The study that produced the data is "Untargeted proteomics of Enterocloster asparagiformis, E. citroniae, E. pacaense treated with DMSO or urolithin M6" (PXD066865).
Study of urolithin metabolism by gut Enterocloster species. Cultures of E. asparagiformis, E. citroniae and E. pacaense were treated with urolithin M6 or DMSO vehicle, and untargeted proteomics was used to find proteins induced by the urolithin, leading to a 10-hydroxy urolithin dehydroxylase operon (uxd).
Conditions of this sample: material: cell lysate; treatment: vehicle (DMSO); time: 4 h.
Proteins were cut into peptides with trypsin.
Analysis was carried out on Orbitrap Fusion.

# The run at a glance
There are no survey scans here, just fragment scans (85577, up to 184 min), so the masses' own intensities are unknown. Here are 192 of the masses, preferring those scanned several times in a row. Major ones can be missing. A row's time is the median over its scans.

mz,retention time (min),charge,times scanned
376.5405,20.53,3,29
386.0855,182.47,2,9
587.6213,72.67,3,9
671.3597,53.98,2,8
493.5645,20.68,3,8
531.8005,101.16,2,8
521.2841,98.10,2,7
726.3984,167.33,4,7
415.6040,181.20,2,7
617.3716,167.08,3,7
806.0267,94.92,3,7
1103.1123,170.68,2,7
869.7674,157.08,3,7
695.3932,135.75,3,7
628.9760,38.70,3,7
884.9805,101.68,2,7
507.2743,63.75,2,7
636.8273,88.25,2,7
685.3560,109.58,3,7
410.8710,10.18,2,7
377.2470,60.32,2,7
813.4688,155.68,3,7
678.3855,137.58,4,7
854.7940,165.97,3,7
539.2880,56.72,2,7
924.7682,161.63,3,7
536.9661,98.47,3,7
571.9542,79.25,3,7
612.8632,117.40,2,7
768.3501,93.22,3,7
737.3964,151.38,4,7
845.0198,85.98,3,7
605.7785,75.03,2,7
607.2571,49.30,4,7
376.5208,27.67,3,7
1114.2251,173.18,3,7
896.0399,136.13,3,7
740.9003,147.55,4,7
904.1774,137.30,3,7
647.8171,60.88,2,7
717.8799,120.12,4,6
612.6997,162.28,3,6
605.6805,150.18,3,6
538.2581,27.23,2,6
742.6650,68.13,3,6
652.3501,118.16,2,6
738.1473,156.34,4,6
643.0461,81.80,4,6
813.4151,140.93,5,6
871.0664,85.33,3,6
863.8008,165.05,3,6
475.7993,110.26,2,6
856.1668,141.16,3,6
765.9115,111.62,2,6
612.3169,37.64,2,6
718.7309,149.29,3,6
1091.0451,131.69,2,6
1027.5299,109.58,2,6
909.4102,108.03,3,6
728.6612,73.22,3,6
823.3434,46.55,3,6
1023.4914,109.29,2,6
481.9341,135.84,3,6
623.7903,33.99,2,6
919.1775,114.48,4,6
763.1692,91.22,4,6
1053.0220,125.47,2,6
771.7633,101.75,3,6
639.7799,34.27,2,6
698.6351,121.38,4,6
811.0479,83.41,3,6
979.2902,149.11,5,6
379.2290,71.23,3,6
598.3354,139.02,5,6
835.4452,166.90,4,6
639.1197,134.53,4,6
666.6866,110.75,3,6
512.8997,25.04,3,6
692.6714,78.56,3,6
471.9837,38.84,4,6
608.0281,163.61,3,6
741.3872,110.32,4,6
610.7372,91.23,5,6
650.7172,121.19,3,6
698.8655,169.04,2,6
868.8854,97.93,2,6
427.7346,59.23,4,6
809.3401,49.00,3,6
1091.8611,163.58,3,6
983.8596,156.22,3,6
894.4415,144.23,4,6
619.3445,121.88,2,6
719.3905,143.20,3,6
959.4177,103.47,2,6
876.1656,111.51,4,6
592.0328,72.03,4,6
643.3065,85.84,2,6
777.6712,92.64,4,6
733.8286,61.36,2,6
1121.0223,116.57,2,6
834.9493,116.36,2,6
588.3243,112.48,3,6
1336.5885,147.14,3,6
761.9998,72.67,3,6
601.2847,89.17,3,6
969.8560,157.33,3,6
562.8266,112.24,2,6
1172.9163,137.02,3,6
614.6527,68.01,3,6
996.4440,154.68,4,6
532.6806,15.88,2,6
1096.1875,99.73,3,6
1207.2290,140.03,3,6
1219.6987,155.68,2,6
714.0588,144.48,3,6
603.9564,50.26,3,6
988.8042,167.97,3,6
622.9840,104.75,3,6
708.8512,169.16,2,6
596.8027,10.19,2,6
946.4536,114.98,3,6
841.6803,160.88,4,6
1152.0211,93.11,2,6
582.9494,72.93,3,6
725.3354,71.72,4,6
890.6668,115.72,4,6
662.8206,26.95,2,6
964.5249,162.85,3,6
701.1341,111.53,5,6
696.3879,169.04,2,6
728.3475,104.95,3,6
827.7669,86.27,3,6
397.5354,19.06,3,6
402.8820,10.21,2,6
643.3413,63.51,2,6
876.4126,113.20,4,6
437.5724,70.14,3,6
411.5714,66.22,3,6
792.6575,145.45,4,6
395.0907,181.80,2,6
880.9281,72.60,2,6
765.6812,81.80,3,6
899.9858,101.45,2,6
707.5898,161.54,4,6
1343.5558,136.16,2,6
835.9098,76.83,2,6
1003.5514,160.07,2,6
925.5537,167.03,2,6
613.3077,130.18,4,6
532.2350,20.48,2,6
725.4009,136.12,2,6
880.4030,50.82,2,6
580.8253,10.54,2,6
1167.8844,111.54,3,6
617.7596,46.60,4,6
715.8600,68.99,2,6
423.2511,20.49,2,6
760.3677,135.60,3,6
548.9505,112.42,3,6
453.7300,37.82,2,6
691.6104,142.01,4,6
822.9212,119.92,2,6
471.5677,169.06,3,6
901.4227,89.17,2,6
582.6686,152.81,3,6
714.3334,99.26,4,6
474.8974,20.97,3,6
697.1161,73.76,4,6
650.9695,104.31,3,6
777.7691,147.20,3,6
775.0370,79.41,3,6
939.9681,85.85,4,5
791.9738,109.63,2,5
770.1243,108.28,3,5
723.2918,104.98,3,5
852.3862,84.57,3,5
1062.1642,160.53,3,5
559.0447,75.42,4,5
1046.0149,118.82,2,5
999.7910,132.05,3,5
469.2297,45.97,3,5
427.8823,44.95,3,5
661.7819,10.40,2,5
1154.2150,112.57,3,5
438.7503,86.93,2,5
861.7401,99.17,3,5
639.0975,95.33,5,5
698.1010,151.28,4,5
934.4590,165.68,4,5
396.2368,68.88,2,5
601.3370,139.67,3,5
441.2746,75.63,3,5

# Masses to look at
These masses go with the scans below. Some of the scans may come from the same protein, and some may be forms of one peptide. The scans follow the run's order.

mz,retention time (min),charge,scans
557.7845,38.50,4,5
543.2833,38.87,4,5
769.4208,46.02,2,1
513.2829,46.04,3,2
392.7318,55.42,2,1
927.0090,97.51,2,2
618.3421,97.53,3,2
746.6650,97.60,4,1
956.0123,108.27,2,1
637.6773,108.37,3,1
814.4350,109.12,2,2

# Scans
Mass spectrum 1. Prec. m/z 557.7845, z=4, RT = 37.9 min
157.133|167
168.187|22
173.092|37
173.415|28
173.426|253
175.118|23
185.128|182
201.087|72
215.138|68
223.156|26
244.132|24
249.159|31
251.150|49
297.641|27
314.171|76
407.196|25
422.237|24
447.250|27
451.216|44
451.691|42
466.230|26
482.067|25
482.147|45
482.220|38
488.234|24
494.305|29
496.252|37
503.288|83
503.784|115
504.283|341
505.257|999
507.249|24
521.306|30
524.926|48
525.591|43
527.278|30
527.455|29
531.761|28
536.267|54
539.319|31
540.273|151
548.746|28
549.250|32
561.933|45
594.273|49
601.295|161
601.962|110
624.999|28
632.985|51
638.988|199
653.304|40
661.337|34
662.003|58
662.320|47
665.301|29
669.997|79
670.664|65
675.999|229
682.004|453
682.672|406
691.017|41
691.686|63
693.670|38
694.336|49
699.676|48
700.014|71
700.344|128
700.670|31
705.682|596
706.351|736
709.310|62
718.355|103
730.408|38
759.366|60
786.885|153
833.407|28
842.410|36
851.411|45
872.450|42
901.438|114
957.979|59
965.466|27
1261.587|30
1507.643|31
Proposed sequence: none found

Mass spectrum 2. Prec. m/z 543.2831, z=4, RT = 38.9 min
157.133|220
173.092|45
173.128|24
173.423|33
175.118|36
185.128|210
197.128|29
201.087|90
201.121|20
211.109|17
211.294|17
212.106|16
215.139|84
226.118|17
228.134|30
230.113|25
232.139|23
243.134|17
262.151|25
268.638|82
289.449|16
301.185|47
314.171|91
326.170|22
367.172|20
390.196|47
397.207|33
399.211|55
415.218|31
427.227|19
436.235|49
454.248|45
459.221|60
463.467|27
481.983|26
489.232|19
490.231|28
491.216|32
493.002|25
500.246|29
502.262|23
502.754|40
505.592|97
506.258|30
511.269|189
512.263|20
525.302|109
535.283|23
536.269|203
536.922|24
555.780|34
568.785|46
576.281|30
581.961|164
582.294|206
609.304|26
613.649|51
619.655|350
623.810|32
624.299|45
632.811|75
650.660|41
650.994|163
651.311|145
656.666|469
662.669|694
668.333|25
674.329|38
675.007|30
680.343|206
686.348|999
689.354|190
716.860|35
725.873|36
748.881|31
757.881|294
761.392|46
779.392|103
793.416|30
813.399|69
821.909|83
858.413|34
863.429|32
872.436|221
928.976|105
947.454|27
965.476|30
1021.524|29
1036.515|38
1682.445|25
Proposed sequence: IAELTQHLQDNKKDHHSR, 99%
Protein: Small ribosomal subunit protein uS15 (rpsO, C0CZS0, [Clostridium] asparagiforme)
Ions assigned:
157.133  a2
173.092  internal AE-CO
175.118  y1
185.128  b2
197.128  internal LT-H2O
201.087  internal AE
215.139  internal LT
230.113  internal TQ
243.134  internal EL
262.151  y2
268.638  y4++
314.171  b3
367.172  internal TQH
390.196  y6++
399.211  y3
415.218  internal AELT
454.248  y7++
502.262  y8-H2O++
502.754  y8-NH3++
505.592  y12+++
511.269  y8++
536.269  y4
568.785  y9++
581.961  y14+++
582.294  y14+++ 13C
619.655  y15+++
623.810  b11-NH3++
624.299  y10-NH3++
632.811  y10++
662.669  y16+++
680.343  y11-H2O++
686.348  y17+++
689.354  y11++
748.881  y12-H2O++
757.881  y12++
779.392  y6
793.416  b7
813.399  y13-NH3++
821.909  y13++
863.429  y14-H2O++
872.436  y14++
928.976  y15++
1021.524  y8

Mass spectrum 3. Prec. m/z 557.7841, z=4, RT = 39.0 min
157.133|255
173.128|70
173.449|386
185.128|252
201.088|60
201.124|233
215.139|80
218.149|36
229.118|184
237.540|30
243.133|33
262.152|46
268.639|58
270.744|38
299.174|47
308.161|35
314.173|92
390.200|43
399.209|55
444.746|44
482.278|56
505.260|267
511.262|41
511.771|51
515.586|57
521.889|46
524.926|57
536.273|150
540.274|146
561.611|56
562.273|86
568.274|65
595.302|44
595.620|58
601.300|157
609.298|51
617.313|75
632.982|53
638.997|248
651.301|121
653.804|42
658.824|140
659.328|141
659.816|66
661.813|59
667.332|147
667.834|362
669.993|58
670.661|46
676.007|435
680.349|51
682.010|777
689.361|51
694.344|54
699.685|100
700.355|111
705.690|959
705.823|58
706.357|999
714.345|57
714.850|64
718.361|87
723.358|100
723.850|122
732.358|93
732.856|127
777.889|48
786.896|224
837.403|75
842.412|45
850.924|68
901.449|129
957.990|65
Relative to scan 2, this peptide measures about 58.00 Da heavier. The peaks in common include that scan's b2, b3, y2, y3, y4 and y4++. Shifted by that mass, divided by the ion's charge: scan 2's y6 to 837.403, y8++ to 540.274, y10++ to 661.813, y11++ to 718.361, y12++ to 786.896.
Proposed sequence: IAELTQHLQDNKK[Carboxymethyl]DHHSR, 60%; alternatively IAELTQHLQDNK[Carboxymethyl]KDHHSR, 15%
Too few site-determining ions to place the modification firmly.
Protein: Small ribosomal subunit protein uS15 (rpsO, C0CZS0, [Clostridium] asparagiforme), if the peptide is right
Ions assigned (top candidate):
157.133  a2
185.128  b2
201.088  internal AE
215.139  internal LT
262.152  y2
268.639  y4++
314.173  b3
399.209  y3
444.746  b8-H2O++
524.926  y12+++
536.273  y4
540.274  y8++
601.300  y14+++
638.997  y15+++
651.301  y5
661.813  y10++
682.010  y16+++
705.690  y17+++
718.361  y11++
777.889  y12-H2O++
786.896  y12++
837.403  y6
842.412  y13-NH3++
850.924  y13++
901.449  y14++
957.990  y15++

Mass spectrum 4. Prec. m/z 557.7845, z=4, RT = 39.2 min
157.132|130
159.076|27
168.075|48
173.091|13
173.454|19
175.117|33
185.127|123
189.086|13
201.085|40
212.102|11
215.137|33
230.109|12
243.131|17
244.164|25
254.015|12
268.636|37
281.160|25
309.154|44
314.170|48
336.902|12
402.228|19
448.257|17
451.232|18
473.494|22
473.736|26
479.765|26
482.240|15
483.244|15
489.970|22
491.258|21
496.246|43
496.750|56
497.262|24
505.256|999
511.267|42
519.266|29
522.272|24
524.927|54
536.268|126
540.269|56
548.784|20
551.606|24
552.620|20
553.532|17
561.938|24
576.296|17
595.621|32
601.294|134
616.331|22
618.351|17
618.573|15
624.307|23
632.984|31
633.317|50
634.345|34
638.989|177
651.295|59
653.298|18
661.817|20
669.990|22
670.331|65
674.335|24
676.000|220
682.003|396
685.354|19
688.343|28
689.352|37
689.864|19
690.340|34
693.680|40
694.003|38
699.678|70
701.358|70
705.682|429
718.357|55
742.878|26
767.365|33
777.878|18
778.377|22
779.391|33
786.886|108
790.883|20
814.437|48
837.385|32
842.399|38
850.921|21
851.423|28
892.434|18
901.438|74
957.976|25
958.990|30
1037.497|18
Against scan 2, this peptide measures about 58.01 Da heavier. The peaks in common include that scan's b2, b3, y1, y4, y4++ and y6. Moved by the same mass, divided by the ion's charge: that scan's y7++ to 483.244, y8++ to 540.269, y10++ to 661.817, y11++ to 718.357, y12++ to 786.886.
Proposed sequence: IAELTQHLQDNK[Carboxymethyl]KDHHSR, 55%; alternatively IAELTQHLQDNKK[Carboxymethyl]DHHSR, 15%
Too few site-determining ions to place the modification firmly.
Protein: Small ribosomal subunit protein uS15 (rpsO, C0CZS0, [Clostridium] asparagiforme), if the peptide is right
Ions assigned (top candidate):
157.132  a2
173.091  internal AE-CO
175.117  y1
185.127  b2
201.085  internal AE
215.137  internal LT
268.636  y4++
314.170  b3
483.244  y7++
524.927  y12+++
536.268  y4
540.269  y8++
553.532  prec-NH3++++
601.294  y14+++
638.989  y15+++
651.295  y5
653.298  y10-NH3++
661.817  y10++
682.003  y16+++
705.682  y17+++
718.357  y11++
777.878  y12-H2O++
778.377  y12-NH3++
779.391  y6
786.886  y12++
842.399  y13-NH3++
850.921  y13++
851.423  y13++ 13C
892.434  y14-H2O++
901.438  y14++
957.976  y15++

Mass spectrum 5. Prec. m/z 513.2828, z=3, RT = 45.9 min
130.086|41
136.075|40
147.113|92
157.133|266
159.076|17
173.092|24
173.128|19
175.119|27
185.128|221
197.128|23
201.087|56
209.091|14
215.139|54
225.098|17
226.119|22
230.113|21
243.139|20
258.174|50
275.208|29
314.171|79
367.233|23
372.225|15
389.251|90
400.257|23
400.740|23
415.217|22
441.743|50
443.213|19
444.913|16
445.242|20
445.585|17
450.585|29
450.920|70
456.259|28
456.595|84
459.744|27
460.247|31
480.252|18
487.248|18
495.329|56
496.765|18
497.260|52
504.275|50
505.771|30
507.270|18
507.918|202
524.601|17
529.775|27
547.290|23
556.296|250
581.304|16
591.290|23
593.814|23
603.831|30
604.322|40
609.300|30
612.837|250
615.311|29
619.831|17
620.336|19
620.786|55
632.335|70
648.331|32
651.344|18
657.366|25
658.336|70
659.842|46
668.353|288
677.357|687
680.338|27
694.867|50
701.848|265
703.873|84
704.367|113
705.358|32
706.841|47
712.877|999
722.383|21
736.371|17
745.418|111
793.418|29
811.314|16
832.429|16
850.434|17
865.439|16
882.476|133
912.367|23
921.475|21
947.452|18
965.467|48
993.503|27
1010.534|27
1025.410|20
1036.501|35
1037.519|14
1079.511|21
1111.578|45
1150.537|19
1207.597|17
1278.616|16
Relative to scan 2, the neutral mass is about 632.28 Da lighter. Recurring here: scan 2's b2, b3 and b7. Shifted by that mass, divided by the ion's charge: scan 2's y6 to 147.113 (y1 here), y8 to 389.251 (y3 here), y12++ to 441.743 (y7++ here), y13++ to 505.771 (y8++ here), y14++ to 556.296 (y9++ here).
Proposed sequence: IAELTQHLQDNKK, 99%
Protein: Small ribosomal subunit protein uS15 (rpsO, C0CZS0, [Clostridium] asparagiforme)
Ions assigned:
130.086  y1-NH3
147.113  y1
157.133  a2
173.092  internal AE-CO
185.128  b2
197.128  internal LT-H2O
201.087  internal AE
215.139  internal LT
230.113  internal TQ
275.208  y2
314.171  b3
372.225  y3-NH3
389.251  y3
415.217  internal AELT
441.743  y7++
445.242  b8-NH3++
480.252  internal LTQH
487.248  y4-NH3
496.765  y8-H2O++
497.260  y8-NH3++
504.275  y4
505.771  y8++
547.290  y9-H2O++
556.296  y9++
603.831  y10-H2O++
604.322  y10-NH3++
612.837  y10++
615.311  y5-NH3
632.335  y5
668.353  y11-H2O++
677.357  y11++
703.873  y12-H2O++
704.367  y12-NH3++
712.877  y12++
745.418  y6
793.418  b7
882.476  y7
993.503  y8-NH3
1010.534  y8
1111.578  y9

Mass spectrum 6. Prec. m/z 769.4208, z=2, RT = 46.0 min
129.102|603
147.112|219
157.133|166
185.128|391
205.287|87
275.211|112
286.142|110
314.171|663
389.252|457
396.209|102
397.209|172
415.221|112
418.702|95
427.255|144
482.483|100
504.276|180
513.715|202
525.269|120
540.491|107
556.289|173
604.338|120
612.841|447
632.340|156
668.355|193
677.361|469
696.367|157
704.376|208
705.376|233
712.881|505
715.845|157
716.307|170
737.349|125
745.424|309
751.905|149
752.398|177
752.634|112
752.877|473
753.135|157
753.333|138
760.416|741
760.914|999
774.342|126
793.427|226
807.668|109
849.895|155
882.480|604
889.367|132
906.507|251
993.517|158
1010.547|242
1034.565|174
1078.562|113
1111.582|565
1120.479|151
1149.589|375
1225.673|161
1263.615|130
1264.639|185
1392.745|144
Same neutral mass as scan 5, in a different charge state and at about the same time. Recurring here: that scan's y6, y7, y8, y9, y9++, y10++, y11++ and y12++.
Proposed sequence: IAELTQHLQDNKK, 99%
Protein: Small ribosomal subunit protein uS15 (rpsO, C0CZS0, [Clostridium] asparagiforme)
Ions assigned:
129.102  y1-H2O
147.112  y1
157.133  a2
185.128  b2
275.211  y2
314.171  b3
389.252  y3
397.209  b7++
415.221  internal AELT
427.255  b4
504.276  y4
556.289  y9++
612.841  y10++
632.340  y5
668.355  y11-H2O++
677.361  y11++
696.367  b12++
704.376  y12-NH3++
712.881  y12++
745.424  y6
760.416  prec-H2O++
760.914  prec-NH3++
793.427  b7
882.480  y7
906.507  b8
993.517  y8-NH3
1010.547  y8
1034.565  b9
1111.582  y9
1149.589  b10
1263.615  b11

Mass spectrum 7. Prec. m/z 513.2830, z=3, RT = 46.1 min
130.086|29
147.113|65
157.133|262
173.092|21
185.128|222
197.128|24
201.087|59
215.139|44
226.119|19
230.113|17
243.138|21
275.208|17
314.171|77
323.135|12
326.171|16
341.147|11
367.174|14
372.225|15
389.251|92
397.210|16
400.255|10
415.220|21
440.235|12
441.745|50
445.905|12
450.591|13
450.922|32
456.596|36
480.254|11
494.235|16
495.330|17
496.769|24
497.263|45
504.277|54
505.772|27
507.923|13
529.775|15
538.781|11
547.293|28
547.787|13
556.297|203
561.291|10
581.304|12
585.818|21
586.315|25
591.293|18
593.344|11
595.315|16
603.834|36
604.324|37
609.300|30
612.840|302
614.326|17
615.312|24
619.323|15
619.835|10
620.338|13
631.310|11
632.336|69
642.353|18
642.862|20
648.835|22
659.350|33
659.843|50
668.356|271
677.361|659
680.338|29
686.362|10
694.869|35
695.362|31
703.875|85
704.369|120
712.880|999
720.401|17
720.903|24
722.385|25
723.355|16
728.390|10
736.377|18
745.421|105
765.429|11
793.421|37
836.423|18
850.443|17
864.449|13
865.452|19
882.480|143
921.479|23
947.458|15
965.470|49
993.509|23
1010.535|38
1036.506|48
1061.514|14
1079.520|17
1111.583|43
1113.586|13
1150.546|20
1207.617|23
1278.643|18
Same neutral mass as scan 6, in a different charge state and at about the same time. Recurring here: that scan's y6, y7, y8, y9, y9++, y10++, y11++ and y12++.
Proposed sequence: IAELTQHLQDNKK, 99%
Protein: Small ribosomal subunit protein uS15 (rpsO, C0CZS0, [Clostridium] asparagiforme)
Ions assigned:
130.086  y1-NH3
147.113  y1
157.133  a2
173.092  internal AE-CO
185.128  b2
197.128  internal LT-H2O
201.087  internal AE
215.139  internal LT
230.113  internal TQ
275.208  y2
314.171  b3
367.174  internal TQH
372.225  y3-NH3
389.251  y3
397.210  b7++
415.220  internal AELT
441.745  y7++
480.254  internal LTQH
494.235  internal HLQD
496.769  y8-H2O++
497.263  y8-NH3++
504.277  y4
505.772  y8++
547.293  y9-H2O++
547.787  y9-NH3++
556.297  y9++
603.834  y10-H2O++
604.324  y10-NH3++
612.840  y10++
614.326  y5-H2O
615.312  y5-NH3
632.336  y5
668.356  y11-H2O++
677.361  y11++
703.875  y12-H2O++
704.369  y12-NH3++
712.880  y12++
728.390  y6-NH3
745.421  y6
765.429  a7
793.421  b7
865.452  y7-NH3
882.480  y7
993.509  y8-NH3
1010.535  y8
1111.583  y9

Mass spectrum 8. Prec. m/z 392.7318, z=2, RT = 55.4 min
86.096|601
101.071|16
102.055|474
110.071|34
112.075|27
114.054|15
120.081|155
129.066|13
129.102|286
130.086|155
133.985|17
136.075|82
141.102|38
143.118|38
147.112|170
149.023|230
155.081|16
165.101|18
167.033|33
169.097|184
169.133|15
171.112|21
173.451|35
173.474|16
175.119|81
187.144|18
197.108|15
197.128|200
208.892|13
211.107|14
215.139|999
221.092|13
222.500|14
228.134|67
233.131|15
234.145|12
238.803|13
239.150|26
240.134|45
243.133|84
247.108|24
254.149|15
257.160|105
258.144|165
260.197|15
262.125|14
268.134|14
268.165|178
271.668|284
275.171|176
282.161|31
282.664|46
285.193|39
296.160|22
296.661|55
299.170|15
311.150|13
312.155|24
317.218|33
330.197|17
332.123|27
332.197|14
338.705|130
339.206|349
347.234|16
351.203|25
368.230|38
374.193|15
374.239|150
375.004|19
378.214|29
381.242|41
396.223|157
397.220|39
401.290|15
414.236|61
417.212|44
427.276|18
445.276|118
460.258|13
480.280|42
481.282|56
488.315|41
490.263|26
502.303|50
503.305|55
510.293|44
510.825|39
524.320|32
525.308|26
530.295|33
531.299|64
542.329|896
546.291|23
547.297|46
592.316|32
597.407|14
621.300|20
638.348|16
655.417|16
Proposed sequence: EIPGLQK, 95%
Protein: Uncharacterized protein (CLOSTASPAR_01032, C0CVM9, [Clostridium] asparagiforme)
Ions assigned:
86.096  imm(L/I)
101.071  imm(Q)
102.055  a1
129.102  y1-H2O
130.086  y1-NH3
143.118  internal GL-CO
147.112  y1
155.081  internal PG
171.112  internal GL
215.139  a2
243.133  b2
257.160  y2-H2O
258.144  y2-NH3
268.165  internal IPG
271.668  y5++
275.171  y2
299.170  internal GLQ
396.223  internal PGLQ
445.276  y4
510.293  b5
542.329  y5
638.348  b6
655.417  y6

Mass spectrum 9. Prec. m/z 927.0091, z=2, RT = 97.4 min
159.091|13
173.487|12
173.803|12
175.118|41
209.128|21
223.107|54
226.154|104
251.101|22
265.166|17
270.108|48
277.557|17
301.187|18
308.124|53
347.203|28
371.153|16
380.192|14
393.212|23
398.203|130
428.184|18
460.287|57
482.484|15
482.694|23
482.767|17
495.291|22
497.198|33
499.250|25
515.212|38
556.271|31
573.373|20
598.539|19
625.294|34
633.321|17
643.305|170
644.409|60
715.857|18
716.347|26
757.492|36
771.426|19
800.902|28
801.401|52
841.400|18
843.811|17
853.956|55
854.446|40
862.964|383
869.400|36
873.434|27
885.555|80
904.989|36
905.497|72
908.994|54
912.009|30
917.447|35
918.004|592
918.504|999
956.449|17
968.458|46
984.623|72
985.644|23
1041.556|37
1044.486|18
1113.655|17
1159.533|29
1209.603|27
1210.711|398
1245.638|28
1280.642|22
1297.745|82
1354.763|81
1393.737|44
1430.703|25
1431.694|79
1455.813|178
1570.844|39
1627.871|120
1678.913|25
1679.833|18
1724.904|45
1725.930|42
Proposed sequence: KPGDTGSPEVQIAILTAR, 99%
Protein: Small ribosomal subunit protein uS15 (rpsO, C0CZS0, [Clostridium] asparagiforme)
Ions assigned:
175.118  y1
209.128  b2-NH3
226.154  b2
265.166  b3-H2O
270.108  internal PGD
347.203  y3
371.153  internal PGDT
380.192  b4-H2O
398.203  b4
460.287  y4
499.250  b5
515.212  internal PGDTGS
556.271  b6
573.373  y5
625.294  b7-H2O
643.305  b7
644.409  y6
757.492  y7
841.400  a9
853.956  y17-H2O++
854.446  y17-NH3++
862.964  y17++
869.400  b9
885.555  y8
918.004  prec-H2O++
918.504  prec-NH3++
968.458  b10
984.623  y9
1113.655  y10
1209.603  b12
1210.711  y11
1280.642  b13
1297.745  y12
1354.763  y13
1393.737  b14
1455.813  y14
1570.844  y15
1627.871  y16
1678.913  b17
1724.904  y17

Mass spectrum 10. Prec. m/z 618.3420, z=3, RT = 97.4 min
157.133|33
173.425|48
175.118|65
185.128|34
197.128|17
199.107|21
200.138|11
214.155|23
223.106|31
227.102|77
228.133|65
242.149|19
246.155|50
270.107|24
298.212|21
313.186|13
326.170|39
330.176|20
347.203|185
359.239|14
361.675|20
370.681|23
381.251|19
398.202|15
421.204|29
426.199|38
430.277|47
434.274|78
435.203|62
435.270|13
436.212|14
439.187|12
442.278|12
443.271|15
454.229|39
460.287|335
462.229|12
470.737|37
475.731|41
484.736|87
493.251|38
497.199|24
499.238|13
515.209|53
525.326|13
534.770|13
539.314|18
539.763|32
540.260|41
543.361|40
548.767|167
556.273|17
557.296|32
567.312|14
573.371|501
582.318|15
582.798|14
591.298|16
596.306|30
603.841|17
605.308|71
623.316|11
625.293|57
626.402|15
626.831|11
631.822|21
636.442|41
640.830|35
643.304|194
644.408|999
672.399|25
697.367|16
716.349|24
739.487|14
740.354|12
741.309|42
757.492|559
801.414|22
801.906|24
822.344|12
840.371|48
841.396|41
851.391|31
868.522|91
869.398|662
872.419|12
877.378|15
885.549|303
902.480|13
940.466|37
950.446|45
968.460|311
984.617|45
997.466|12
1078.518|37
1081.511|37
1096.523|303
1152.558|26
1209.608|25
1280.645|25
The same neutral mass as scan 9, at another charge and at about the same time. Recurring here: that scan's y1, y3, y4, y5, y6, y7, y8 and y9.
Proposed sequence: KPGDTGSPEVQIAILTAR, 99%
Protein: Small ribosomal subunit protein uS15 (rpsO, C0CZS0, [Clostridium] asparagiforme)
Ions assigned:
157.133  internal IA-CO
175.118  y1
185.128  internal IA
199.107  internal PE-CO
200.138  internal VQ-CO
214.155  internal QI-CO
227.102  internal PE
228.133  internal VQ
242.149  internal QI
246.155  y2
270.107  internal PGD
298.212  internal IAI
313.186  internal QIA
326.170  internal PEV
330.176  y3-NH3
347.203  y3
361.675  b8-H2O++
370.681  b8++
398.202  b4
426.199  b9-H2O++
434.274  y8-H2O++
435.203  b9++
442.278  y4-H2O
454.229  internal PEVQ
460.287  y4
475.731  b10-H2O++
484.736  b10++
515.209  internal PGDTGS
539.763  b11-H2O++
540.260  b11-H2O++ 13C
548.767  b11++
556.273  b6
567.312  internal PEVQI
573.371  y5
596.306  b12-H2O++
605.308  b12++
625.293  b7-H2O
626.402  y6-H2O
631.822  b13-H2O++
640.830  b13++
643.304  b7
644.408  y6
697.367  b14++
739.487  y7-H2O
740.354  b8
757.492  y7
851.391  b9-H2O
868.522  y8-NH3
869.398  b9
885.549  y8
940.466  a10
968.460  b10
984.617  y9
1078.518  b11-H2O
1096.523  b11
1209.608  b12
1280.645  b13

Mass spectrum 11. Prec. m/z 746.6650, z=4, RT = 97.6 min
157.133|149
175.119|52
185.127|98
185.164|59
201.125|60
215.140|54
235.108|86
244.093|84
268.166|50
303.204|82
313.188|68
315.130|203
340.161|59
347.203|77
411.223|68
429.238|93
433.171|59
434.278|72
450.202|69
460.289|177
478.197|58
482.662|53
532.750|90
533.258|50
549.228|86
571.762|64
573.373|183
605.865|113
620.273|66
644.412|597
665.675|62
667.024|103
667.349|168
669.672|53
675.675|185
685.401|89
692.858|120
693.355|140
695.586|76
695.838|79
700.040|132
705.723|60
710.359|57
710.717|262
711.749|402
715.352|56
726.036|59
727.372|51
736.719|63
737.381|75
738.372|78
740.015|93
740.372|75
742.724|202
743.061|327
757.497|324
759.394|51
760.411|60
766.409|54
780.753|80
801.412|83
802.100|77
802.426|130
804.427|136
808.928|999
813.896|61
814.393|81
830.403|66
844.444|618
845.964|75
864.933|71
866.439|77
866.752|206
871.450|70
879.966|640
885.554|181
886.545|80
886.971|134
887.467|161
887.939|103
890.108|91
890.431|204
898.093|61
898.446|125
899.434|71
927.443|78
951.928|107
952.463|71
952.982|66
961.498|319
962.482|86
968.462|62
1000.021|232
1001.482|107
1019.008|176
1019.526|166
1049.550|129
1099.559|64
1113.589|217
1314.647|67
Proposed sequence: KAQIIAEYGRKPGDTGSPEVQIAILTAR picked at isotope +1, 90%
Protein: Small ribosomal subunit protein uS15 (rpsO, C0CZS0, [Clostridium] asparagiforme)
Ions assigned:
175.119  y1
313.188  internal AQI
347.203  y3
434.278  y8-H2O++
460.289  y4
573.373  y5
605.865  y11++
644.412  y6
667.024  b19+++
700.040  b20+++
742.724  b21+++
743.061  b21+++ 13C
757.497  y7
885.554  y8
886.971  b17++
887.467  b17++ 13C
1000.021  b19++
1049.550  b20++
1113.589  b21++

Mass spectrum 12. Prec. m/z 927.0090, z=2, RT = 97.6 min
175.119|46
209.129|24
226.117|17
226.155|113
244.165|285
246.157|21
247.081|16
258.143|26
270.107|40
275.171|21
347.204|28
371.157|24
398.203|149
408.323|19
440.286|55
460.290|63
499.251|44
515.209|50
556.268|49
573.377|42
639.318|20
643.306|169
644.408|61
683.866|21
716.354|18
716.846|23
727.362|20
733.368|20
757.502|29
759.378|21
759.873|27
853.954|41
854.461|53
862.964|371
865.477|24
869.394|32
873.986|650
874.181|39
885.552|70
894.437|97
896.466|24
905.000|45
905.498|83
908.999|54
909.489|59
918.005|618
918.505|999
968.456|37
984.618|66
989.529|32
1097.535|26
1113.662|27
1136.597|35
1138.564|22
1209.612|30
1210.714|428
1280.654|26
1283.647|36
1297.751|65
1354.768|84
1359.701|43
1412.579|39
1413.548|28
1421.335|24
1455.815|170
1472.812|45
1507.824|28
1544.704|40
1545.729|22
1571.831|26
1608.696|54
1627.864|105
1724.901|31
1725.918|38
The same precursor as scan 9 and at about the same time. Shared peaks include that scan's y10, y11, y12, y13, y14, y16, y17 and y17++.
Proposed sequence: KPGDTGSPEVQIAILTAR, 99%
Protein: Small ribosomal subunit protein uS15 (rpsO, C0CZS0, [Clostridium] asparagiforme)
Ions assigned:
175.119  y1
209.129  b2-NH3
226.155  b2
246.157  y2
270.107  internal PGD
347.204  y3
371.157  internal PGDT
398.203  b4
460.290  y4
499.251  b5
515.209  internal PGDTGS
556.268  b6
573.377  y5
643.306  b7
644.408  y6
757.502  y7
853.954  y17-H2O++
854.461  y17-H2O++ 13C
862.964  y17++
869.394  b9
885.552  y8
918.005  prec-H2O++
918.505  prec-NH3++
968.456  b10
984.618  y9
1113.662  y10
1209.612  b12
1210.714  y11
1280.654  b13
1297.751  y12
1354.768  y13
1455.815  y14
1627.864  y16
1724.901  y17
1725.918  y17 13C

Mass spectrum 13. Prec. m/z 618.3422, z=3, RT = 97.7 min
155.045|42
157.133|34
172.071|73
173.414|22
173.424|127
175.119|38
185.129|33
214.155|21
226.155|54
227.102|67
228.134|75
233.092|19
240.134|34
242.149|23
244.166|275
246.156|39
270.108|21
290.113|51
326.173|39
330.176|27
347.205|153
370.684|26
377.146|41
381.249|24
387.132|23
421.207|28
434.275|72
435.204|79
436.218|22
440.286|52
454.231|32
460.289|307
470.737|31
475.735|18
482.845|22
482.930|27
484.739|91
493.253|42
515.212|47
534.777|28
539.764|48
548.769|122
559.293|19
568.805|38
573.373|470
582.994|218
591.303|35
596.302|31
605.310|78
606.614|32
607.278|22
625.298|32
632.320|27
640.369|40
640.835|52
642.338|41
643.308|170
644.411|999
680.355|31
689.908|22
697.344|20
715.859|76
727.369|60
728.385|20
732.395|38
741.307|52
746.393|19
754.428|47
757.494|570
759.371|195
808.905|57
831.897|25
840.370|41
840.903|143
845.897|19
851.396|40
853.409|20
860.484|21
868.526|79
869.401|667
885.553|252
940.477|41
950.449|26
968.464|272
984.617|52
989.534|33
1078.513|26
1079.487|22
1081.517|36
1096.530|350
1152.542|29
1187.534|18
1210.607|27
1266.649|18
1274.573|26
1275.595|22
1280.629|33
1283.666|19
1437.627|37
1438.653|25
The same precursor as scan 10 and at about the same time. Shared peaks include that scan's y2, y3, y4, y5, y6, y7, y8 and y9.
Proposed sequence: KPGDTGSPEVQIAILTAR, 99%
Protein: Small ribosomal subunit protein uS15 (rpsO, C0CZS0, [Clostridium] asparagiforme)
Ions assigned:
157.133  internal IA-CO
175.119  y1
185.129  internal IA
214.155  internal QI-CO
226.155  b2
227.102  internal PE
228.134  internal VQ
242.149  internal QI
246.156  y2
270.108  internal PGD
326.173  internal PEV
330.176  y3-NH3
347.205  y3
370.684  b8++
434.275  y8-H2O++
435.204  b9++
454.231  internal PEVQ
460.289  y4
475.735  b10-H2O++
484.739  b10++
515.212  internal PGDTGS
539.764  b11-H2O++
548.769  b11++
573.373  y5
596.302  b12-H2O++
605.310  b12++
625.298  b7-H2O
632.320  b13-NH3++
640.369  y12-H2O++
640.835  b13++
643.308  b7
644.411  y6
757.494  y7
851.396  b9-H2O
868.526  y8-NH3
869.401  b9
885.553  y8
940.477  a10
968.464  b10
984.617  y9
1078.513  b11-H2O
1096.530  b11

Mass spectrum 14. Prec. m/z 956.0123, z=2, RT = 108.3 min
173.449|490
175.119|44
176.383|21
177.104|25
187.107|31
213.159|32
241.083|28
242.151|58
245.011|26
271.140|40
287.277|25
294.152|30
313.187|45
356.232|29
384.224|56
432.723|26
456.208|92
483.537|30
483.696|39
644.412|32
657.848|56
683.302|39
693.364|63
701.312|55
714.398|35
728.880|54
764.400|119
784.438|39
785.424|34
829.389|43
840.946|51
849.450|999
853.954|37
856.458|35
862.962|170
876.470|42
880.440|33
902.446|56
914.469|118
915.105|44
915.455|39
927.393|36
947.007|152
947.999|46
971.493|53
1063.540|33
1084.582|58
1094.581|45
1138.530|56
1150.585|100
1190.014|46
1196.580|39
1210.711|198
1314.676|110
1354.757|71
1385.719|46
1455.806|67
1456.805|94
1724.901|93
Proposed sequence: K[Carboxymethyl]PGDTGSPEVQIAILTAR, 40%
Protein: Small ribosomal subunit protein uS15 (rpsO, C0CZS0, [Clostridium] asparagiforme), if the peptide is right
Ions assigned:
175.119  y1
313.187  a3
456.208  b4
644.412  y6
683.302  b7-H2O
701.312  b7
853.954  y17-H2O++
862.962  y17++
927.393  b9
947.007  prec-H2O++
1210.711  y11
1354.757  y13
1455.806  y14
1456.805  y14 13C
1724.901  y17

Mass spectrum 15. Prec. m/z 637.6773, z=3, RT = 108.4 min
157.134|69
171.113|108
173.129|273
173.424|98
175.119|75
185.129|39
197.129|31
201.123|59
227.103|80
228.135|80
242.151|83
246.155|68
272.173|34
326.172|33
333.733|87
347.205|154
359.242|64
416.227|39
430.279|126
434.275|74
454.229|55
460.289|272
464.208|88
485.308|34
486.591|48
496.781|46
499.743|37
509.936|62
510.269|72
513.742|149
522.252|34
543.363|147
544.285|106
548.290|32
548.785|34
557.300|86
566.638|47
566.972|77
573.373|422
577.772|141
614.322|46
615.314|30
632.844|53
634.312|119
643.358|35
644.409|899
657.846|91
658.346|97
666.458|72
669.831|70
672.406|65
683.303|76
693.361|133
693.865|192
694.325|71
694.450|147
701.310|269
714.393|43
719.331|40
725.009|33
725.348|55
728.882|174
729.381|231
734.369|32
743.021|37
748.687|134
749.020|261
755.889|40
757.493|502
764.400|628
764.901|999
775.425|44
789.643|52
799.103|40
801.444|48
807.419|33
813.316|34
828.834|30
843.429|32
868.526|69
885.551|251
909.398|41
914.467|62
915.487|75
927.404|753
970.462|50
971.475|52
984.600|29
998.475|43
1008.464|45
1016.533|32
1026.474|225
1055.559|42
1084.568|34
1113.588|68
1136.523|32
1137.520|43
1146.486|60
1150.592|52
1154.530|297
Relative to scan 13, the neutral mass is about 58.01 Da heavier. Shared peaks include scan 13's y1, y2, y3, y4, y5, y6, y7 and y8. Moved by the same mass, divided by the ion's charge: scan 13's b7 to 701.310, b9 to 927.404, b9++ to 464.208, b10 to 1026.474, b10++ to 513.742.
Proposed sequence: K[Carboxymethyl]PGDTGSPEVQIAILTAR, 60%
Protein: Small ribosomal subunit protein uS15 (rpsO, C0CZS0, [Clostridium] asparagiforme), if the peptide is right
Ions assigned:
157.134  internal IA-CO
175.119  y1
185.129  internal IA
227.103  internal PE
228.135  internal VQ
242.151  internal QI
246.155  y2
326.172  internal PEV
347.205  y3
434.275  y8-H2O++
454.229  internal PEVQ
460.289  y4
464.208  b9++
513.742  b10++
573.373  y5
577.772  b11++
634.312  b12++
644.409  y6
669.831  b13++
683.303  b7-H2O
701.310  b7
757.493  y7
868.526  y8-NH3
885.551  y8
909.398  b9-H2O
927.404  b9
998.475  a10
1008.464  b10-H2O
1026.474  b10
1136.523  b11-H2O
1137.520  b11-H2O 13C
1154.530  b11

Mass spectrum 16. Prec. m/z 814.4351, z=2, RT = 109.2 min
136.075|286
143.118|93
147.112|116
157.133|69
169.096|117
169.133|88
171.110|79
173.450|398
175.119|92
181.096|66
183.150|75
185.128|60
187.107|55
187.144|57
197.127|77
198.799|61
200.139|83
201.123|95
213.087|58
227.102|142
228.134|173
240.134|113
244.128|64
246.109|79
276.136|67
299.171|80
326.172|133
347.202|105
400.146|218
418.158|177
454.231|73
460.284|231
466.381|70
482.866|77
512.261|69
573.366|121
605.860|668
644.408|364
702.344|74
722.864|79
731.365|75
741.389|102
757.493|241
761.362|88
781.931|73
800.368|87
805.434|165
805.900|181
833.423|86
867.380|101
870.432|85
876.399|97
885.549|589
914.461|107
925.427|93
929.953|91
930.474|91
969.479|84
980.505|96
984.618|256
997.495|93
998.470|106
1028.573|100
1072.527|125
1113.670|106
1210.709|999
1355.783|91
Against scan 12, the neutral mass is about 225.15 Da lighter. Shared peaks include that scan's y4, y5, y6, y7, y8, y9, y10 and y11. Shifted by that mass: scan 12's b7 to 418.158 (b5 here).
Proposed sequence: GDTGSPEVQIAILTAR, 99%
Protein: Small ribosomal subunit protein uS15 (rpsO, C0CZS0, [Clostridium] asparagiforme)
Ions assigned:
157.133  internal IA-CO
175.119  y1
185.128  internal IA
200.139  internal VQ-CO
227.102  internal PE
228.134  internal VQ
246.109  a3
326.172  internal PEV
347.202  y3
400.146  b5-H2O
418.158  b5
454.231  internal PEVQ
460.284  y4
573.366  y5
605.860  y11++
644.408  y6
757.493  y7
805.434  prec-H2O++
885.549  y8
984.618  y9
1113.670  y10
1210.709  y11

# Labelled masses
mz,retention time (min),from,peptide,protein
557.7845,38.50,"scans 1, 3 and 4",IAELTQHLQDNKK[Carboxymethyl]DHHSR (uncertain),"rpsO, if the peptide is right"
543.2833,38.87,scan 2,IAELTQHLQDNKKDHHSR,rpsO
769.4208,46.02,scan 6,IAELTQHLQDNKK,rpsO
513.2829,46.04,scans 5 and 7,IAELTQHLQDNKK,rpsO
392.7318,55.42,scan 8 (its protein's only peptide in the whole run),EIPGLQK,Uncharacterized protein (C0CVM9) (rests on one peptide)
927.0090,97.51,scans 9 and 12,KPGDTGSPEVQIAILTAR,rpsO
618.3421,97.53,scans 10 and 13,KPGDTGSPEVQIAILTAR,rpsO
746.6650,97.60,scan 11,KAQIIAEYGRKPGDTGSPEVQIAILTAR picked at isotope +1,rpsO
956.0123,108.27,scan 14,K[Carboxymethyl]PGDTGSPEVQIAILTAR (only a guess),"rpsO, if the peptide is right"
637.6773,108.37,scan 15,K[Carboxymethyl]PGDTGSPEVQIAILTAR (uncertain),"rpsO, if the peptide is right"
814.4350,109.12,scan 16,GDTGSPEVQIAILTAR,rpsO

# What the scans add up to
- Scans 2, 5, 6, 7, 9, 10, 11, 12, 13 and 16: 5 peptides of Small ribosomal subunit protein uS15 (rpsO, C0CZS0, [Clostridium] asparagiforme). These scans cover residues 35-80 of its 116 residues. Scans 3, 4, 14 and 15 may belong here too.